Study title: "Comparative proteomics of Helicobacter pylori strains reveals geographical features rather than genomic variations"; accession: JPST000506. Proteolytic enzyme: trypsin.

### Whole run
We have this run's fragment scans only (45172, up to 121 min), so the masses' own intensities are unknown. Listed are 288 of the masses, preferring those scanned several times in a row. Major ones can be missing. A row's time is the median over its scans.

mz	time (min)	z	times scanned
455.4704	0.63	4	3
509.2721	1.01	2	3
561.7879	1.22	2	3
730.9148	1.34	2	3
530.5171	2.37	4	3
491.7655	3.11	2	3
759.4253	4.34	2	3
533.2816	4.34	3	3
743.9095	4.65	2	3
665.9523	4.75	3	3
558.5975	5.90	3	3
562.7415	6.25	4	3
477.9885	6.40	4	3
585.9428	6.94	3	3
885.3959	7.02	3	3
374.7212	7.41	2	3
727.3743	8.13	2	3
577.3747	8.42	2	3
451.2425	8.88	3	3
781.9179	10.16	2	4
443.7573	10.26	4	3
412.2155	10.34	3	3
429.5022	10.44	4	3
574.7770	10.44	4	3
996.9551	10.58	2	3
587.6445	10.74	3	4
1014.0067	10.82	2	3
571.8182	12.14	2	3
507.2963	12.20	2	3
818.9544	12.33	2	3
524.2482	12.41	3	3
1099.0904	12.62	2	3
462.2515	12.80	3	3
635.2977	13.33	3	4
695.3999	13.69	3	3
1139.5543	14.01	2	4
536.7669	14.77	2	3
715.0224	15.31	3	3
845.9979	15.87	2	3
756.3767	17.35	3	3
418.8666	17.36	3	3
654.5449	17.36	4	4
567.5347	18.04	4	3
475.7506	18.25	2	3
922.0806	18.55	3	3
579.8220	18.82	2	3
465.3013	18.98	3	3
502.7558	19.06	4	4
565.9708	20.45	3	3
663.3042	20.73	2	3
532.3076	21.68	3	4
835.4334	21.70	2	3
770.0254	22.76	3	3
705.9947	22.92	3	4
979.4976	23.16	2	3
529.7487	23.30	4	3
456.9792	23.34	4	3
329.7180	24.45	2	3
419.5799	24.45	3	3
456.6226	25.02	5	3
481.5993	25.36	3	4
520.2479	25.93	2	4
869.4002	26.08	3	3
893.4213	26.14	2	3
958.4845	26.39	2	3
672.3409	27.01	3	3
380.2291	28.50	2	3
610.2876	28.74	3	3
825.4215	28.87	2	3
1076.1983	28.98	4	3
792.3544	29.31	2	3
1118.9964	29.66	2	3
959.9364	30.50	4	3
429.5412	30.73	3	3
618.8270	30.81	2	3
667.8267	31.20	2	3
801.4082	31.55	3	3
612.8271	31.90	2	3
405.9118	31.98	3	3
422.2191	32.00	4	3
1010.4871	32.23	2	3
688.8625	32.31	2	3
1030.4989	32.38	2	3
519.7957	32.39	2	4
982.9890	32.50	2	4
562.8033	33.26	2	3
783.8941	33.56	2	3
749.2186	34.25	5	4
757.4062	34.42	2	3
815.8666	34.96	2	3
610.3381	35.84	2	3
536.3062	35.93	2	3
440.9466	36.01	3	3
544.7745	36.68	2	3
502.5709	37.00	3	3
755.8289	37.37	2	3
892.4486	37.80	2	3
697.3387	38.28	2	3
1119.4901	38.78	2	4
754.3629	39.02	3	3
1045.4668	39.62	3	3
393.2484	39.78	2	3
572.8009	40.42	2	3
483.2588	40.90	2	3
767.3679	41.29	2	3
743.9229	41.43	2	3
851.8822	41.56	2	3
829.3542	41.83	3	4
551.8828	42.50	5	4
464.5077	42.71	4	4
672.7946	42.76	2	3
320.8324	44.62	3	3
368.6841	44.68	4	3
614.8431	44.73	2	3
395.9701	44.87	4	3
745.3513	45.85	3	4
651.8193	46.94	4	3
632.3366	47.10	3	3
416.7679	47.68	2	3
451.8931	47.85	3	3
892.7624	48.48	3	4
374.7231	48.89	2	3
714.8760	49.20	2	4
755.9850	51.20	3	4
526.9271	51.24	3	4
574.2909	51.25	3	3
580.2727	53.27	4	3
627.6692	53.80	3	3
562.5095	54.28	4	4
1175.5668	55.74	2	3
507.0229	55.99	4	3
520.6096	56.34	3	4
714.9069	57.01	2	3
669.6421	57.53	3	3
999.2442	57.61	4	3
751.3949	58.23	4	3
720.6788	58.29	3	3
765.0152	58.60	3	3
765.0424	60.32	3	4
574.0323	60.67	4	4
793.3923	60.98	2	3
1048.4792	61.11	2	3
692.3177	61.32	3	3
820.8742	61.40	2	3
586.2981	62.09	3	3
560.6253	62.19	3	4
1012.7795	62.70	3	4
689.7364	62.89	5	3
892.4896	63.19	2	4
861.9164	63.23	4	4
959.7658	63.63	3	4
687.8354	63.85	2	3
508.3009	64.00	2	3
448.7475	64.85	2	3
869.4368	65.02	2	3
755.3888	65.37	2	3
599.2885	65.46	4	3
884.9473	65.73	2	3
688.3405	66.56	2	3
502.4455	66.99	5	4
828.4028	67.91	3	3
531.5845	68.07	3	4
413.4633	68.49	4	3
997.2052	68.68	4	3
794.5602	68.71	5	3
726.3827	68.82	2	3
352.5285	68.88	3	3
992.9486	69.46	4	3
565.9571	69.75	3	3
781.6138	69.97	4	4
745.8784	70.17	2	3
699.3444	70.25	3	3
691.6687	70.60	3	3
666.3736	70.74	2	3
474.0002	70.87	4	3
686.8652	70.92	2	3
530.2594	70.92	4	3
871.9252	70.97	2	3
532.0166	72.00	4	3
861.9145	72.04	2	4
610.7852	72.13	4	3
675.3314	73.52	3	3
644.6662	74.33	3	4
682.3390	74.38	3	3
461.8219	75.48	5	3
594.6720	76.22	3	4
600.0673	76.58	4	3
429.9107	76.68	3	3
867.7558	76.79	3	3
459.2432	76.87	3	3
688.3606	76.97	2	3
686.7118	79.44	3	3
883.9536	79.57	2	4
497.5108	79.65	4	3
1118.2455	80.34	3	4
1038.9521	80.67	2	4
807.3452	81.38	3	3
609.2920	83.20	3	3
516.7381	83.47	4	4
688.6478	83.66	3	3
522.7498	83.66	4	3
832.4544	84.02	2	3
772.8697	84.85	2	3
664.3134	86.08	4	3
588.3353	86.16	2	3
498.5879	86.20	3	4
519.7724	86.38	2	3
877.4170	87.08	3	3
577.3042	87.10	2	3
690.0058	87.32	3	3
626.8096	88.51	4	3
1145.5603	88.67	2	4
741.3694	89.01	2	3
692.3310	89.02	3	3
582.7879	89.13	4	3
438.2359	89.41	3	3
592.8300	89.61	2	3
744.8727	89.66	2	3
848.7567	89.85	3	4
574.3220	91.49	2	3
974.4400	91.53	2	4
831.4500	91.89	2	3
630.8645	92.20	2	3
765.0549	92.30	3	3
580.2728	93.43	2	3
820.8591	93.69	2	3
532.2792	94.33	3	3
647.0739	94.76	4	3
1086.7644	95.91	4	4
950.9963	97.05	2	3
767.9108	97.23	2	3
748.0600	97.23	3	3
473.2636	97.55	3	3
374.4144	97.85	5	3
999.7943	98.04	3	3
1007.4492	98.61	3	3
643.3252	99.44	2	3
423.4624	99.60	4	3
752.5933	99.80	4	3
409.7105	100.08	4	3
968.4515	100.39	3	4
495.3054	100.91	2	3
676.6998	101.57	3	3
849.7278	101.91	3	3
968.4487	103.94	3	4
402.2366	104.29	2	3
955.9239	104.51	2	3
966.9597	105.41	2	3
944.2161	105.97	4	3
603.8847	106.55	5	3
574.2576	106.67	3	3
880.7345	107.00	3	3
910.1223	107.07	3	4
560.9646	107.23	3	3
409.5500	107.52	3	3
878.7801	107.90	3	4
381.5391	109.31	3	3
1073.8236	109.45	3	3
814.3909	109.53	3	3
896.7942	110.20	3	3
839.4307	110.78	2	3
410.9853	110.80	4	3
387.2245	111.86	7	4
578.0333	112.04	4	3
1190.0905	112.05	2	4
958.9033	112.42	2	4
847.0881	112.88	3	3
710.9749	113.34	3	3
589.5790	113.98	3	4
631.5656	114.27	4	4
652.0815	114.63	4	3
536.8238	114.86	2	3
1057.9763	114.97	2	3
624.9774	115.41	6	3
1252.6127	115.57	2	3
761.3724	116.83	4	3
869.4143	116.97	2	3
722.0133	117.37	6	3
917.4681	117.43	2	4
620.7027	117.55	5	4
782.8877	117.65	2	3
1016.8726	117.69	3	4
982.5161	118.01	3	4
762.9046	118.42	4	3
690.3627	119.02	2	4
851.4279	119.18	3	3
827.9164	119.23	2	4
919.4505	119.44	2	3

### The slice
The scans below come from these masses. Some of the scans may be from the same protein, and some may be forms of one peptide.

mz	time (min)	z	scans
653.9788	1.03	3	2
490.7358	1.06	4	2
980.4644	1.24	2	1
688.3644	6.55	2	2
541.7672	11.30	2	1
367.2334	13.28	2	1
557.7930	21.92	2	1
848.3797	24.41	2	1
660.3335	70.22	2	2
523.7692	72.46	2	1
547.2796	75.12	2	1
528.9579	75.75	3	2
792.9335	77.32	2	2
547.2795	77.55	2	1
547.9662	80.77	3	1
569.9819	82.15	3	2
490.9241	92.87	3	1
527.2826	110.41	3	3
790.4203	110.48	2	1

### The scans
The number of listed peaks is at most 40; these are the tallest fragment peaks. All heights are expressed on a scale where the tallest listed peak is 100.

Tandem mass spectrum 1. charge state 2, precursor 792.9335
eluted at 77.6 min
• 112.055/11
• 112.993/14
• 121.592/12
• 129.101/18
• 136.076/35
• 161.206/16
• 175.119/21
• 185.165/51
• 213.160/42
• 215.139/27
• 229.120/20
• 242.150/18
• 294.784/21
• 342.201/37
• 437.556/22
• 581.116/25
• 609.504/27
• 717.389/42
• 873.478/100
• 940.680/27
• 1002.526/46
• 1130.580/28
Interpreted peaks: [(175.119, "y1"), (717.389, "y6"), (873.478, "y8"), (1002.526, "y9"), (1130.580, "y10"), (213.160, "b2"), (342.201, "b3"), (185.165, "a2"), (229.120, "internal VE"), (242.150, "internal LQ")]
Possible sequences:
  LVELQEGVSLDQVR [99%]

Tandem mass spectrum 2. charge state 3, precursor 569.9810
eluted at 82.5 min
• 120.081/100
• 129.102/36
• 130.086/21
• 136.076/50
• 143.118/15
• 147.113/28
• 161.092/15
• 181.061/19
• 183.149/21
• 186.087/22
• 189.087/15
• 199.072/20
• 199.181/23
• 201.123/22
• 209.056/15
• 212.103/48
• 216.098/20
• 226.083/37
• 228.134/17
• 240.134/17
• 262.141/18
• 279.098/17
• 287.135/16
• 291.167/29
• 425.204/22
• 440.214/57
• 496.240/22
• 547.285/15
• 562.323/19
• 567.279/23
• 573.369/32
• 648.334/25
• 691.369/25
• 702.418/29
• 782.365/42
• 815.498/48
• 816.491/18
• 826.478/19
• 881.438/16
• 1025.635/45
Interpreted peaks: [(147.113, "y1"), (573.369, "y5"), (702.418, "y6"), (815.498, "y7"), (1025.635, "y9"), (129.102, "y1-H2O"), (130.086, "y1-NH3"), (562.323, "y10-NH3^2"), (226.083, "b2-H2O"), (216.098, "a2"), (440.214, "internal PNLD")]
Possible sequences:
  ENPNLDPILEGIQKK [45%]
  ENPNLDPILEGLQKK [45%]
Leucine and isoleucine cannot be told apart here.
Apparently also in the isolation window: YDANITFVSQAAYDK (3+), giving y2 262.141, b2 279.098, y3 425.204, y4 496.240, y5 567.279, y7 782.365, y8 881.438

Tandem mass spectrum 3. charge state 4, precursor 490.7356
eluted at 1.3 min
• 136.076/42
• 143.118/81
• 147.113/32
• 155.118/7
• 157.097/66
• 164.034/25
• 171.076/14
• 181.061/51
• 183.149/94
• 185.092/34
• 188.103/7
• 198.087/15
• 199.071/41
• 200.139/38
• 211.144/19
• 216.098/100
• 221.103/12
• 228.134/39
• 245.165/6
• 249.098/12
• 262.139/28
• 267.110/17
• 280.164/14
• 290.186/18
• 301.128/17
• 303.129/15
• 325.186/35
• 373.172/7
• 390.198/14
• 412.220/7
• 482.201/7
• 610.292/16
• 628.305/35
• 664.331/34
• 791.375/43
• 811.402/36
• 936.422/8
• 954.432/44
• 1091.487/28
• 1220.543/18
Interpreted peaks: [(147.113, "y1"), (262.139, "y2"), (390.198, "y3"), (628.305, "y5"), (791.375, "y6"), (954.432, "y7"), (1091.487, "y8"), (1220.543, "y9"), (216.098, "b2"), (303.129, "b3"), (373.172, "y3-NH3"), (936.422, "y7-H2O"), (198.087, "b2-H2O"), (199.071, "b2-NH3"), (188.103, "a2"), (157.097, "internal SP-CO"), (183.149, "internal PI-CO"), (185.092, "internal SP"), (200.139, "internal IN-CO"), (211.144, "internal PI"), (228.134, "internal IN"), (249.098, "internal EH-H2O"), (267.110, "internal EH"), (301.128, "internal HY"), (325.186, "internal PIN"), (412.220, "internal SPIN"), (482.201, "internal HTQD"), (136.076, "Y immonium")]
Possible sequences:
  SQSPINIEHYYHTQDK [99%]

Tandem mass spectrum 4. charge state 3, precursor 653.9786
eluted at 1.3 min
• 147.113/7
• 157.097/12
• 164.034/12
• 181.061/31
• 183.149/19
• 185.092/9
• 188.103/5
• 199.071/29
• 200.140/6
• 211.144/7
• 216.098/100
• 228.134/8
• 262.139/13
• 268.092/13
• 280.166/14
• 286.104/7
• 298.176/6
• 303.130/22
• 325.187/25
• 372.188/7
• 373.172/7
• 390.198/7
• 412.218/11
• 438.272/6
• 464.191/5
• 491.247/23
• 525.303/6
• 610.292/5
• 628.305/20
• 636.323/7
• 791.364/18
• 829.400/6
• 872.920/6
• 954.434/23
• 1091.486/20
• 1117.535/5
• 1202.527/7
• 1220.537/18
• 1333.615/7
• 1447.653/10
Same neutral mass as scan 3, in a different charge state and at about the same time. The peaks in common include that scan's y1, y2, y3, y5, y6, y7, y8 and y9.
Interpreted peaks: [(147.113, "y1"), (262.139, "y2"), (390.198, "y3"), (491.247, "y4"), (628.305, "y5"), (791.364, "y6"), (954.434, "y7"), (1091.486, "y8"), (1220.537, "y9"), (1333.615, "y10"), (1447.653, "y11"), (829.400, "y13^2"), (872.920, "y14^2"), (216.098, "b2"), (303.130, "b3"), (372.188, "y3-H2O"), (373.172, "y3-NH3"), (1202.527, "y9-H2O"), (199.071, "b2-NH3"), (286.104, "b3-NH3"), (188.103, "a2"), (157.097, "internal SP-CO"), (183.149, "internal PI-CO"), (185.092, "internal SP"), (200.140, "internal IN-CO"), (211.144, "internal PI"), (228.134, "internal IN"), (280.166, "internal SPI-H2O"), (298.176, "internal SPI"), (325.187, "internal PIN"), (412.218, "internal SPIN"), (438.272, "internal PINI"), (464.191, "internal HYY")]
Possible sequences:
  SQSPINIEHYYHTQDK [99%]

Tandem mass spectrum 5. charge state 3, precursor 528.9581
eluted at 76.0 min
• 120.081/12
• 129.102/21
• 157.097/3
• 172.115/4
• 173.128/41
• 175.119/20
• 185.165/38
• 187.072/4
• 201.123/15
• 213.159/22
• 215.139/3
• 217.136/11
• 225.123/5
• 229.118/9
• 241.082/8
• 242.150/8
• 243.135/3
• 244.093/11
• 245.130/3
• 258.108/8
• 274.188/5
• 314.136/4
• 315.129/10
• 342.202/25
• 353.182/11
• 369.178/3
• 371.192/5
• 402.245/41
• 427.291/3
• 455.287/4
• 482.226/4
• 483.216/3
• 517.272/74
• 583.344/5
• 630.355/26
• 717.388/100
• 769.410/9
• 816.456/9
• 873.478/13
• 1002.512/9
The same neutral mass as scan 1, at another charge, but 2 min earlier. Recurring here: scan 1's b2, b3, y1, y6, y8 and y9.
Interpreted peaks: [(175.119, "y1"), (274.188, "y2"), (402.245, "y3"), (517.272, "y4"), (630.355, "y5"), (717.388, "y6"), (816.456, "y7"), (873.478, "y8"), (1002.512, "y9"), (213.159, "b2"), (342.202, "b3"), (455.287, "b4"), (583.344, "b5"), (769.410, "b7"), (185.165, "a2"), (427.291, "a4"), (129.102, "internal GV-CO"), (157.097, "internal GV"), (173.128, "internal SL-CO"), (187.072, "internal EG"), (201.123, "internal SL"), (215.139, "internal EL-CO"), (225.123, "internal EL-H2O"), (229.118, "internal VE"), (242.150, "internal LQ"), (243.135, "internal EL"), (244.093, "internal DQ"), (258.108, "internal QE"), (315.129, "internal QEG"), (353.182, "internal ELQ-H2O"), (371.192, "internal ELQ")]
Possible sequences:
  LVELQEGVSLDQVR [99%]

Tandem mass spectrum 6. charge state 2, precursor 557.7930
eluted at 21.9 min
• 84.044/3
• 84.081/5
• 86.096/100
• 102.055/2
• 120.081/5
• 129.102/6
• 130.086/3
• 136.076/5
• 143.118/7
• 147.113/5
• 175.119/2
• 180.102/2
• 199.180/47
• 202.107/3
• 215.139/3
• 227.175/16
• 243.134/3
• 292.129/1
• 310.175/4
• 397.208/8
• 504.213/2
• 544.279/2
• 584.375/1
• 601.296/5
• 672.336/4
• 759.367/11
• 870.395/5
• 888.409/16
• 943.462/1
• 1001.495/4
Interpreted peaks: [(147.113, "y1"), (310.175, "y2"), (397.208, "y3"), (544.279, "y4"), (601.296, "y5"), (672.336, "y6"), (759.367, "y7"), (888.409, "y8"), (1001.495, "y9"), (227.175, "b2"), (129.102, "y1-H2O"), (130.086, "y1-NH3"), (870.395, "y8-H2O"), (199.180, "a2"), (215.139, "internal LE-CO"), (243.134, "internal LE"), (292.129, "internal GFS"), (84.044, "E-H2O immonium"), (84.081, "K-NH3 immonium"), (86.096, "L/I immonium"), (102.055, "E immonium"), (120.081, "F immonium"), (136.076, "Y immonium")]
Possible sequences:
  LLESAGFSYK [99%]

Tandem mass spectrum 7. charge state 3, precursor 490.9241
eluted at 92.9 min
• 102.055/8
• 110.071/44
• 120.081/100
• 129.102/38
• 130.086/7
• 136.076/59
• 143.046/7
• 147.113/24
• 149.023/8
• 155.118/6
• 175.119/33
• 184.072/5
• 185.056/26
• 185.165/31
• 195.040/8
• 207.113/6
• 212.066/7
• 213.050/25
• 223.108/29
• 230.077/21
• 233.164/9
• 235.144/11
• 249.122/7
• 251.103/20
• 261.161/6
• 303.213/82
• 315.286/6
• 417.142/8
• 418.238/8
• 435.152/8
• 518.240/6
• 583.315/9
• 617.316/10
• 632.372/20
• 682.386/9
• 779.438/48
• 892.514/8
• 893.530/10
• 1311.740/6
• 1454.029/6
Interpreted peaks: [(175.119, "y1"), (303.213, "y2"), (418.238, "y3"), (632.372, "y5"), (779.438, "y6"), (892.514, "y7"), (230.077, "b2"), (212.066, "b2-H2O"), (213.050, "b2-NH3"), (223.108, "internal SY-CO"), (233.164, "internal IF-CO"), (249.122, "internal FT"), (251.103, "internal SY"), (261.161, "internal IF"), (120.081, "F immonium"), (136.076, "Y immonium")]
Possible sequences:
  DNSYVIFTIDKR [50%]
  DNSYVIFTLDKR [50%]
Leucine and isoleucine cannot be told apart here.

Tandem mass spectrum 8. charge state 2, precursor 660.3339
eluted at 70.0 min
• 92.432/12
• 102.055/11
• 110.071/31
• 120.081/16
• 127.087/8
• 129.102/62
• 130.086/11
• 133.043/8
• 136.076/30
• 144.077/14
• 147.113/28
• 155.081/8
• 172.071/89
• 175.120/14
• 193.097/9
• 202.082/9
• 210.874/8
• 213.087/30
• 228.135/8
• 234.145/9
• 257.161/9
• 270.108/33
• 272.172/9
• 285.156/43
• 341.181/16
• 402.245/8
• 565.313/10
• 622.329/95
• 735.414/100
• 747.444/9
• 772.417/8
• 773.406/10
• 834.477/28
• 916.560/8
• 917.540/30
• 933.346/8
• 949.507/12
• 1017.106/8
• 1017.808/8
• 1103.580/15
Interpreted peaks: [(175.120, "y1"), (402.245, "y3"), (565.313, "y4"), (622.329, "y5"), (735.414, "y6"), (834.477, "y7"), (949.507, "y8"), (1103.580, "y10"), (270.108, "internal DGP"), (136.076, "Y immonium")]
Possible sequences:
  TDGPDVLGYNLR [99%]

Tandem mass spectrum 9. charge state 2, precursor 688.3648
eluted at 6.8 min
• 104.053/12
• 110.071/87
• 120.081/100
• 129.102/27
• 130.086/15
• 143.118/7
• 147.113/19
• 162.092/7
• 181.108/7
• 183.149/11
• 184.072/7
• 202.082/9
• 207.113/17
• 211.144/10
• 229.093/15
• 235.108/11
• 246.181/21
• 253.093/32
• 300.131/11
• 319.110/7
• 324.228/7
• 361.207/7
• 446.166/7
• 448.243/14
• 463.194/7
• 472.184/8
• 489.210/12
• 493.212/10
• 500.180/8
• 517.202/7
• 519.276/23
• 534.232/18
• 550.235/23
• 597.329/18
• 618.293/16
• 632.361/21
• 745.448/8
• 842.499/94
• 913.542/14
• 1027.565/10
Interpreted peaks: [(147.113, "y1"), (246.181, "y2"), (361.207, "y3"), (448.243, "y4"), (519.276, "y5"), (632.361, "y6"), (745.448, "y7"), (842.499, "y8"), (913.542, "y9"), (235.108, "b2"), (463.194, "b4"), (534.232, "b5"), (129.102, "y1-H2O"), (130.086, "y1-NH3"), (446.166, "b4-NH3"), (517.202, "b5-NH3"), (207.113, "a2"), (183.149, "internal PI-CO"), (184.072, "internal SN-H2O"), (202.082, "internal SN"), (211.144, "internal PI"), (229.093, "internal NN"), (300.131, "internal NNA"), (324.228, "internal PIL"), (120.081, "F immonium")]
Possible sequences:
  FSNNAPILASDVK [99%]

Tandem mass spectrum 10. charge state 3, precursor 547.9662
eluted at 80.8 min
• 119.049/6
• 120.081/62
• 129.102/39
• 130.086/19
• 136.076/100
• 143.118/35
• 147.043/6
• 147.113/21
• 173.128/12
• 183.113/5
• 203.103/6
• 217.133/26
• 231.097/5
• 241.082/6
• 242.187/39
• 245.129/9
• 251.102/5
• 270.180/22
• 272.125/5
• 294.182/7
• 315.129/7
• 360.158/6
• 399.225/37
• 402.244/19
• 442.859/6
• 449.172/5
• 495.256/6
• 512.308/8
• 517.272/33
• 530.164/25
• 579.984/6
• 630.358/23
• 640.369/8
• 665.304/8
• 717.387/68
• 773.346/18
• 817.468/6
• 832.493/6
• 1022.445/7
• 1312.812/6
Against scan 5, the neutral mass is about 57.02 Da heavier. The peaks in common include scan 5's y3, y4, y5 and y6. Shifted by that mass: scan 5's b2 to 270.180, b3 to 399.225, b4 to 512.308, b5 to 640.369.
Interpreted peaks: [(402.244, "y3"), (517.272, "y4"), (630.358, "y5"), (717.387, "y6"), (270.180, "b2"), (399.225, "b3"), (512.308, "b4"), (640.369, "b5"), (143.118, "a1"), (242.187, "a2"), (315.129, "internal QEG")]
Possible sequences:
  (cam)-LVELQEGVSLDQVR [70%]
  something unlisted [30%]

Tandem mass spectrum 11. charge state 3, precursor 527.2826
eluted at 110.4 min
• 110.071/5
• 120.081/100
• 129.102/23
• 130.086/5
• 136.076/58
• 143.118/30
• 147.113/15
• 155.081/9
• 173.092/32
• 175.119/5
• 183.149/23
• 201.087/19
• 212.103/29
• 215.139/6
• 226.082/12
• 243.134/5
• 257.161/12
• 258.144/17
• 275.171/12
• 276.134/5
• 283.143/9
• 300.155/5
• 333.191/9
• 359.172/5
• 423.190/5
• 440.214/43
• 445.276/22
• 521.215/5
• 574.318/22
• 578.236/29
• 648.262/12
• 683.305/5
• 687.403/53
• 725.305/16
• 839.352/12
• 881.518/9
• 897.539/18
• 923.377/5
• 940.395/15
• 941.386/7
Interpreted peaks: [(147.113, "y1"), (275.171, "y2"), (445.276, "y4"), (574.318, "y5"), (687.403, "y6"), (897.539, "y8"), (683.305, "b6"), (129.102, "y1-H2O"), (130.086, "y1-NH3"), (257.161, "y2-H2O"), (258.144, "y2-NH3"), (226.082, "b2-H2O"), (300.155, "internal LEG"), (440.214, "internal PNLD")]
Possible sequences:
  ENPNLDPILEGIQK [45%]
  ENPNLDPILEGLQK [45%]
Leucine and isoleucine cannot be told apart here.

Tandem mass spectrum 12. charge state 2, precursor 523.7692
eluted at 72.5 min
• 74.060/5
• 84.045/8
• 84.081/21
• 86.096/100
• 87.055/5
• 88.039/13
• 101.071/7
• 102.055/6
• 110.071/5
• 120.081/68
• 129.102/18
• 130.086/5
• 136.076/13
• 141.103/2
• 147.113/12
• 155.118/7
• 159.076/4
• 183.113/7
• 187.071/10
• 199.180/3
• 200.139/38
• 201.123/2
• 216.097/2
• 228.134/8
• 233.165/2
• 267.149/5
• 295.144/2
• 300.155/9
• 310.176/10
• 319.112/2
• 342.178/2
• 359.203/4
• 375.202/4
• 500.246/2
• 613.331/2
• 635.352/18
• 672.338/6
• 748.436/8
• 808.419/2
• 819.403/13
Interpreted peaks: [(147.113, "y1"), (310.176, "y2"), (672.338, "y5"), (819.403, "y6"), (228.134, "b2"), (375.202, "b3"), (129.102, "y1-H2O"), (130.086, "y1-NH3"), (87.055, "a1"), (200.139, "a2"), (216.097, "internal SQ"), (267.149, "internal FF-CO"), (295.144, "internal FF"), (84.045, "Q-NH3 immonium"), (84.081, "K-NH3 immonium"), (86.096, "L/I immonium"), (101.071, "Q immonium"), (120.081, "F immonium"), (136.076, "Y immonium")]
Possible sequences:
  NLFFSQYK [40%]
  something unlisted [60%]
Apparently also in the isolation window: DALIYLPSR (2+), giving b2 187.071, b3 300.155, y3 359.203, y5 635.352, y6 748.436

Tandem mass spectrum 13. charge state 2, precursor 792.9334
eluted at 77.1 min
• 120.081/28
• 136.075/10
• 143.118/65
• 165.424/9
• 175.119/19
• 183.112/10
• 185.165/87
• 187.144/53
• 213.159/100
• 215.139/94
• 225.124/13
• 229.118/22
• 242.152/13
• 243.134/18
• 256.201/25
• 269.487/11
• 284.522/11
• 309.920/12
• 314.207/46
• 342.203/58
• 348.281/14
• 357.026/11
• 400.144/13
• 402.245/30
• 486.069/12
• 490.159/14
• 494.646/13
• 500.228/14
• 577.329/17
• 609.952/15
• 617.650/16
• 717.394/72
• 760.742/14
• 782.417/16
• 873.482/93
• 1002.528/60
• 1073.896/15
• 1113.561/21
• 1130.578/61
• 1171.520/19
The same precursor as scan 1. Shared peaks include that scan's b2, b3, y1, y6, y8, y9 and y10.
Interpreted peaks: [(175.119, "y1"), (402.245, "y3"), (717.394, "y6"), (873.482, "y8"), (1002.528, "y9"), (1130.578, "y10"), (213.159, "b2"), (342.203, "b3"), (1113.561, "y10-NH3"), (185.165, "a2"), (314.207, "a3"), (215.139, "internal EL-CO"), (225.124, "internal EL-H2O"), (229.118, "internal VE"), (242.152, "internal LQ"), (243.134, "internal EL")]
Possible sequences:
  LVELQEGVSLDQVR [99%]

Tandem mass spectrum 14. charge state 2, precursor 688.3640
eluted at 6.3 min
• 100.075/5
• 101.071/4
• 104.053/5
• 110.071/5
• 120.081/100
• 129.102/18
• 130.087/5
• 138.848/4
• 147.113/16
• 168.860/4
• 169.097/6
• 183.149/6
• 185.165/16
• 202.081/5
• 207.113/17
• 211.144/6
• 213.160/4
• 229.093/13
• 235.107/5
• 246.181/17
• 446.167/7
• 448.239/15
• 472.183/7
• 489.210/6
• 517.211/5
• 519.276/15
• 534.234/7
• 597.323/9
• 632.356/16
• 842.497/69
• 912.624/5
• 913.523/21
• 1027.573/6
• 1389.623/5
The same precursor as scan 9. Shared peaks include that scan's b2, b5, y1, y2, y4, y5, y6 and y8.
Interpreted peaks: [(147.113, "y1"), (246.181, "y2"), (448.239, "y4"), (519.276, "y5"), (632.356, "y6"), (842.497, "y8"), (1027.573, "y10"), (235.107, "b2"), (534.234, "b5"), (129.102, "y1-H2O"), (130.087, "y1-NH3"), (446.167, "b4-NH3"), (207.113, "a2"), (169.097, "internal AP"), (183.149, "internal PI-CO"), (202.081, "internal SN"), (211.144, "internal PI"), (229.093, "internal NN"), (597.323, "internal PILASD"), (120.081, "F immonium")]
Possible sequences:
  FSNNAPILASDVK [99%]

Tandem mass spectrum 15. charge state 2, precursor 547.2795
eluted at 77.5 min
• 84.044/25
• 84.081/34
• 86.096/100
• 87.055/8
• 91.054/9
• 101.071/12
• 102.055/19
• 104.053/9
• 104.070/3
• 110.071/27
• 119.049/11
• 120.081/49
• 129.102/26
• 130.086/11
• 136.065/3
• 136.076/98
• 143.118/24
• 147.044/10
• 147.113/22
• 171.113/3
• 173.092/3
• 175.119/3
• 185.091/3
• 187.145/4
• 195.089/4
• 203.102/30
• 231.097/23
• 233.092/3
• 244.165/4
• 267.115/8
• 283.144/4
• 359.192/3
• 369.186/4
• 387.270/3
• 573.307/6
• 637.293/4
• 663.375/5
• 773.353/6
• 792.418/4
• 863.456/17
Interpreted peaks: [(387.270, "y3"), (663.375, "y5"), (792.418, "y6"), (863.456, "y7"), (231.097, "b2"), (203.102, "a2"), (84.044, "E-H2O immonium"), (86.096, "L/I immonium"), (102.055, "E immonium"), (120.081, "F immonium")]
Possible sequences:
  TEAEFEVRL [98%]

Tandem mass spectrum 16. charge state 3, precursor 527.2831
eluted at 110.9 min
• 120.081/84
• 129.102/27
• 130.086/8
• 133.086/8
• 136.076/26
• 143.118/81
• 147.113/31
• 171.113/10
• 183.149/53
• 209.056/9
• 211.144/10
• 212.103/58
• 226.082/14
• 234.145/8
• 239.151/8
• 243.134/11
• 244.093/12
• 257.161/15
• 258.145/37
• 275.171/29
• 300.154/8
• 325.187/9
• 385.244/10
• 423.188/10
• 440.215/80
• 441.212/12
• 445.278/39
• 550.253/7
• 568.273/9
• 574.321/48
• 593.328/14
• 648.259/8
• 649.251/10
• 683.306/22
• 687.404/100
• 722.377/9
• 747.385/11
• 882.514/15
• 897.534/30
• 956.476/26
Interpreted peaks: [(147.113, "y1"), (275.171, "y2"), (445.278, "y4"), (574.321, "y5"), (687.404, "y6"), (897.534, "y8"), (244.093, "b2"), (568.273, "b5"), (683.306, "b6"), (129.102, "y1-H2O"), (130.086, "y1-NH3"), (257.161, "y2-H2O"), (258.145, "y2-NH3"), (226.082, "b2-H2O"), (300.154, "internal LEG"), (325.187, "internal PNL"), (440.215, "internal PNLD")]
Possible sequences:
  ENPNLDPILEGIQK [50%]
  ENPNLDPILEGLQK [50%]
Leucine and isoleucine cannot be told apart here.

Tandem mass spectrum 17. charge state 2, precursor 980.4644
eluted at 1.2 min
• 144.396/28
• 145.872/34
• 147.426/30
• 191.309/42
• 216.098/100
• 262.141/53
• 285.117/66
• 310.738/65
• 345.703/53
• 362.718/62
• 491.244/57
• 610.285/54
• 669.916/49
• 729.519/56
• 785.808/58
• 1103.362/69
Same neutral mass as scan 4, at another charge and at about the same time. Shared peaks include that scan's b2, y2 and y4.
Interpreted peaks: [(262.141, "y2"), (491.244, "y4"), (216.098, "b2"), (285.117, "b3-H2O"), (610.285, "b6-NH3")]
Possible sequences:
  SQSPINIEHYYHTQDK [60%]
  something unlisted [40%]

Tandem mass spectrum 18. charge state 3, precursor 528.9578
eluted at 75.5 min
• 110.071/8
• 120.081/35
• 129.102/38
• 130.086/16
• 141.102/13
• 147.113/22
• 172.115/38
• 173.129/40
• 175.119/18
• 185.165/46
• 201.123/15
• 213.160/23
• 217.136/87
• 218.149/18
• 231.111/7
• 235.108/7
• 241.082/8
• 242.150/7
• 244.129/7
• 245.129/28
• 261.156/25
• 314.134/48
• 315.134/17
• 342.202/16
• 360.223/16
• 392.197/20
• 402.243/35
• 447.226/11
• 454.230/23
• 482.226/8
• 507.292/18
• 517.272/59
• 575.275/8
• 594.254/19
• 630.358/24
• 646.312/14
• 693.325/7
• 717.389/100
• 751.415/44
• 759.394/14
The same neutral mass as scan 13, at another charge, but 2 min earlier. The peaks in common include scan 13's b2, b3, y1, y3 and y6.
Interpreted peaks: [(175.119, "y1"), (402.243, "y3"), (517.272, "y4"), (630.358, "y5"), (717.389, "y6"), (213.160, "b2"), (342.202, "b3"), (185.165, "a2"), (244.129, "internal GVS")]
Possible sequences:
  LVELQEGVSLDQVR [99%]

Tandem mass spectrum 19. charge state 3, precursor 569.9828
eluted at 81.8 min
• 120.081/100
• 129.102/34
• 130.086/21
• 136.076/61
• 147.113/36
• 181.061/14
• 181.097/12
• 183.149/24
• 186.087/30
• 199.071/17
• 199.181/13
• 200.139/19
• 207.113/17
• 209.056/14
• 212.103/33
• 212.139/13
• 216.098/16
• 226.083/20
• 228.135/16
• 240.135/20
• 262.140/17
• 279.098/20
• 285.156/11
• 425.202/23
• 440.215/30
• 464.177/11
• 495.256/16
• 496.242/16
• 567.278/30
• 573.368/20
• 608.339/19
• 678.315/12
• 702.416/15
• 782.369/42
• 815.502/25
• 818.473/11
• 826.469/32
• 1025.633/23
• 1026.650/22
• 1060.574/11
Interpreted peaks: [(147.113, "y1"), (573.368, "y5"), (702.416, "y6"), (815.502, "y7"), (1025.633, "y9"), (129.102, "y1-H2O"), (130.086, "y1-NH3"), (226.083, "b2-H2O"), (216.098, "a2")]
Possible sequences:
  ENPNLDPILEGIQKK [45%]
  ENPNLDPILEGLQKK [45%]
Leucine and isoleucine cannot be told apart here.
Apparently also in the isolation window: YDANITFVSQAAYDK (3+), giving y2 262.140, b2 279.098, y3 425.202, b4 464.177, y4 496.242, y5 567.278, y7 782.369

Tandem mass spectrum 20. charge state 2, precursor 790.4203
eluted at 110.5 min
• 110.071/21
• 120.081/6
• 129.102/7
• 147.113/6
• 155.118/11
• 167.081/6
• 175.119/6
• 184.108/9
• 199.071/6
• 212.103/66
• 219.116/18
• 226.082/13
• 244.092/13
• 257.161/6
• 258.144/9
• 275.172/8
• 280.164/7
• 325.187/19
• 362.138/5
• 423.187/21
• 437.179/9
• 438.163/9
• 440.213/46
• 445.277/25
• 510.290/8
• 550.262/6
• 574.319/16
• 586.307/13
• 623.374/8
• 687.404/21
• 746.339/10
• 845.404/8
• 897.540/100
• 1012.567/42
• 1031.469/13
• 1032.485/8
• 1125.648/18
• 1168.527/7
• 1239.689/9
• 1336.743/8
Interpreted peaks: [(147.113, "y1"), (275.172, "y2"), (445.277, "y4"), (574.319, "y5"), (687.404, "y6"), (897.540, "y8"), (1012.567, "y9"), (1125.648, "y10"), (1239.689, "y11"), (1336.743, "y12"), (244.092, "b2"), (129.102, "y1-H2O"), (257.161, "y2-H2O"), (258.144, "y2-NH3"), (226.082, "b2-H2O"), (437.179, "b4-H2O"), (438.163, "b4-NH3"), (550.262, "b5-H2O"), (184.108, "internal NP-CO"), (212.103, "internal NP"), (325.187, "internal PNL"), (440.213, "internal PNLD"), (510.290, "internal PILEG"), (623.374, "internal PILEGI")]
Possible sequences:
  ENPNLDPILEGIQK [50%]
  ENPNLDPILEGLQK [50%]
Leucine and isoleucine cannot be told apart here.

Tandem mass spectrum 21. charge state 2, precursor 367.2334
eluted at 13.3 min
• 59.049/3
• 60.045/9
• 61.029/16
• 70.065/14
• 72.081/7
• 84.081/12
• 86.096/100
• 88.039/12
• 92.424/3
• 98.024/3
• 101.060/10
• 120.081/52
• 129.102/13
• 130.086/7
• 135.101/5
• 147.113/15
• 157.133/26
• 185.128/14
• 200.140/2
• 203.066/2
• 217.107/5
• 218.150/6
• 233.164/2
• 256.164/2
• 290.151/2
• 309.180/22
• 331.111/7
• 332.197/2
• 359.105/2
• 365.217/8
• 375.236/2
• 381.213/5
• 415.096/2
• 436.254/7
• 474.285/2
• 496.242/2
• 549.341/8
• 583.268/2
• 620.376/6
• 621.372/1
Interpreted peaks: [(147.113, "y1"), (218.150, "y2"), (365.217, "y3"), (436.254, "y4"), (549.341, "y5"), (620.376, "y6"), (185.128, "b2"), (129.102, "y1-H2O"), (130.086, "y1-NH3"), (200.140, "y2-H2O"), (157.133, "a2"), (256.164, "internal ALA"), (290.151, "internal AFA"), (332.197, "internal LAF"), (84.081, "K-NH3 immonium"), (86.096, "L/I immonium"), (120.081, "F immonium")]
Possible sequences:
  LALAFAK [99%]

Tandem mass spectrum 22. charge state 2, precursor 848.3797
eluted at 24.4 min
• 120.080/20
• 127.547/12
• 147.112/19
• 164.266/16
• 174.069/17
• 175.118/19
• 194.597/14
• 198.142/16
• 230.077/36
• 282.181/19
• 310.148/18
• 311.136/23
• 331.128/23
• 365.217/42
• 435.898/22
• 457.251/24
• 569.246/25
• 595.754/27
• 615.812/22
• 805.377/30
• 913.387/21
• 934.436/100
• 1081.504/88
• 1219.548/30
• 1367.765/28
Interpreted peaks: [(175.118, "y1"), (457.251, "y4"), (934.436, "y8"), (1081.504, "y9"), (230.077, "b2"), (120.080, "F immonium")]
Possible sequences:
  DNFTHFEYANPNAR [90%]

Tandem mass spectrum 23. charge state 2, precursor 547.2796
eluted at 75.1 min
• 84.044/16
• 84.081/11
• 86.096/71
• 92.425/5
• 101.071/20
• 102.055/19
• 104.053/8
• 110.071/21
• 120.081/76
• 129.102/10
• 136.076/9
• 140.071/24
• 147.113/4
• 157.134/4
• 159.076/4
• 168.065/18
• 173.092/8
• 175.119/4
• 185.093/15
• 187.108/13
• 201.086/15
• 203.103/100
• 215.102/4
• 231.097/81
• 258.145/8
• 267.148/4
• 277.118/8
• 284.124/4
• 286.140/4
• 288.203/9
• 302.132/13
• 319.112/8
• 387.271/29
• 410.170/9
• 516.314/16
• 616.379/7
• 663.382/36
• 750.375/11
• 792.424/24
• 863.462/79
Same precursor as scan 15, but 2 min earlier. Shared peaks include that scan's b2, y3, y5, y6 and y7.
Interpreted peaks: [(288.203, "y2"), (387.271, "y3"), (516.314, "y4"), (663.382, "y5"), (792.424, "y6"), (863.462, "y7"), (231.097, "b2"), (302.132, "b3"), (284.124, "b3-H2O"), (203.103, "a2"), (173.092, "internal EA-CO"), (201.086, "internal EA"), (277.118, "internal EF"), (84.044, "E-H2O immonium"), (86.096, "L/I immonium"), (102.055, "E immonium"), (120.081, "F immonium")]
Possible sequences:
  TEAEFEVRL [99%]

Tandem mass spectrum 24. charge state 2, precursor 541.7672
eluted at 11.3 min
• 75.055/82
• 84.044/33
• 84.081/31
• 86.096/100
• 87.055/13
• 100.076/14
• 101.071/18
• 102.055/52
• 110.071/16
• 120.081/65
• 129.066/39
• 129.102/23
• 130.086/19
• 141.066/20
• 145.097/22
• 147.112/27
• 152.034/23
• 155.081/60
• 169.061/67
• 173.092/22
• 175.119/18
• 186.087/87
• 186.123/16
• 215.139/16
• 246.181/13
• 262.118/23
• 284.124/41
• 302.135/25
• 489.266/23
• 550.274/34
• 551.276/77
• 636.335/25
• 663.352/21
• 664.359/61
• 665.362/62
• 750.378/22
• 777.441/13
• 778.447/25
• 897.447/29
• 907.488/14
Interpreted peaks: [(147.112, "y1"), (246.181, "y2"), (489.266, "y4"), (636.335, "y5"), (750.378, "y6"), (897.447, "y7"), (186.087, "b2"), (129.102, "y1-H2O"), (130.086, "y1-NH3"), (169.061, "b2-NH3"), (84.044, "Q-NH3 immonium"), (84.081, "K-NH3 immonium"), (87.055, "N immonium"), (101.071, "Q immonium"), (120.081, "F immonium")]
Possible sequences:
  GQFNFDQVK [99%]

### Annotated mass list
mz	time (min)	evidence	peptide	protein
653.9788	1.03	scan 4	SQSPINIEHYYHTQDK	cah
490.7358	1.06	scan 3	SQSPINIEHYYHTQDK	cah
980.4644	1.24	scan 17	SQSPINIEHYYHTQDK (uncertain)	cah, if the peptide is right
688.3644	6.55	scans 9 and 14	FSNNAPILASDVK	ABC transporter substrate-binding protein (A0AAE7PJI4)
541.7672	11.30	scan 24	GQFNFDQVK	ABC transporter substrate-binding protein (A0AAE7PJI4)
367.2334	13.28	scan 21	LALAFAK	ABC transporter substrate-binding protein (A0AAE7PJI4)
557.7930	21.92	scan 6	LLESAGFSYK	ABC transporter substrate-binding protein (A0AAE7PJI4)
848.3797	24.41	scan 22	DNFTHFEYANPNAR	ABC transporter substrate-binding protein (A0AAE7PJI4)
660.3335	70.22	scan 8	TDGPDVLGYNLR	a variant or close relative of ABC transporter substrate-binding protein (A0AAE7PJI4)
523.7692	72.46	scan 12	NLFFSQYK (only a guess)	ABC transporter substrate-binding protein (A0AAE7PJI4), if the peptide is right
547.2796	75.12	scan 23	TEAEFEVRL	Succinyl-CoA:3-ketoacid coenzyme A transferase subunit B (A0AB74KNG9)
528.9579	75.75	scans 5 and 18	LVELQEGVSLDQVR	Succinyl-CoA:3-ketoacid coenzyme A transferase subunit B (A0AB74KNG9)
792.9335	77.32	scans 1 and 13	LVELQEGVSLDQVR	Succinyl-CoA:3-ketoacid coenzyme A transferase subunit B (A0AB74KNG9)
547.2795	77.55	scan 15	TEAEFEVRL	Succinyl-CoA:3-ketoacid coenzyme A transferase subunit B (A0AB74KNG9)
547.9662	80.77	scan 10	(cam)-LVELQEGVSLDQVR (uncertain)	Succinyl-CoA:3-ketoacid coenzyme A transferase subunit B (A0AB74KNG9), if the peptide is right
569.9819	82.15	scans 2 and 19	ENPNLDPILEGIQKK (I or L uncertain)	cah
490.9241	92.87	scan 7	DNSYVIFTIDKR (I or L uncertain)	ABC transporter substrate-binding protein (A0AAE7PJI4)
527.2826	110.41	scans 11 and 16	ENPNLDPILEGIQK (I or L uncertain)	cah
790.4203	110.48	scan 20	ENPNLDPILEGIQK (I or L uncertain)	cah

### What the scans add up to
- Scans 1, 5, 13, 15, 18 and 23: 2 peptides of Succinyl-CoA:3-ketoacid coenzyme A transferase subunit B (EGM89_01115, A0AB74KNG9). These scans cover residues 183-196 and 199-207 of its 207 residues. Scan 10 may belong here too.
- Scans 2, 3, 4, 11, 16, 19 and 20: 3 peptides of carbonic anhydrase (cah, A0AAD1G3M6). These scans cover residues 50-65 and 151-165 of its 247 residues. Scan 17 may belong here too.
- Scans 6, 7, 8, 9, 14, 21, 22 and 24: 7 peptides of ABC transporter substrate-binding protein (HG562_06145, A0AAE7PJI4) or of its close relatives. Scan 12 may belong here too.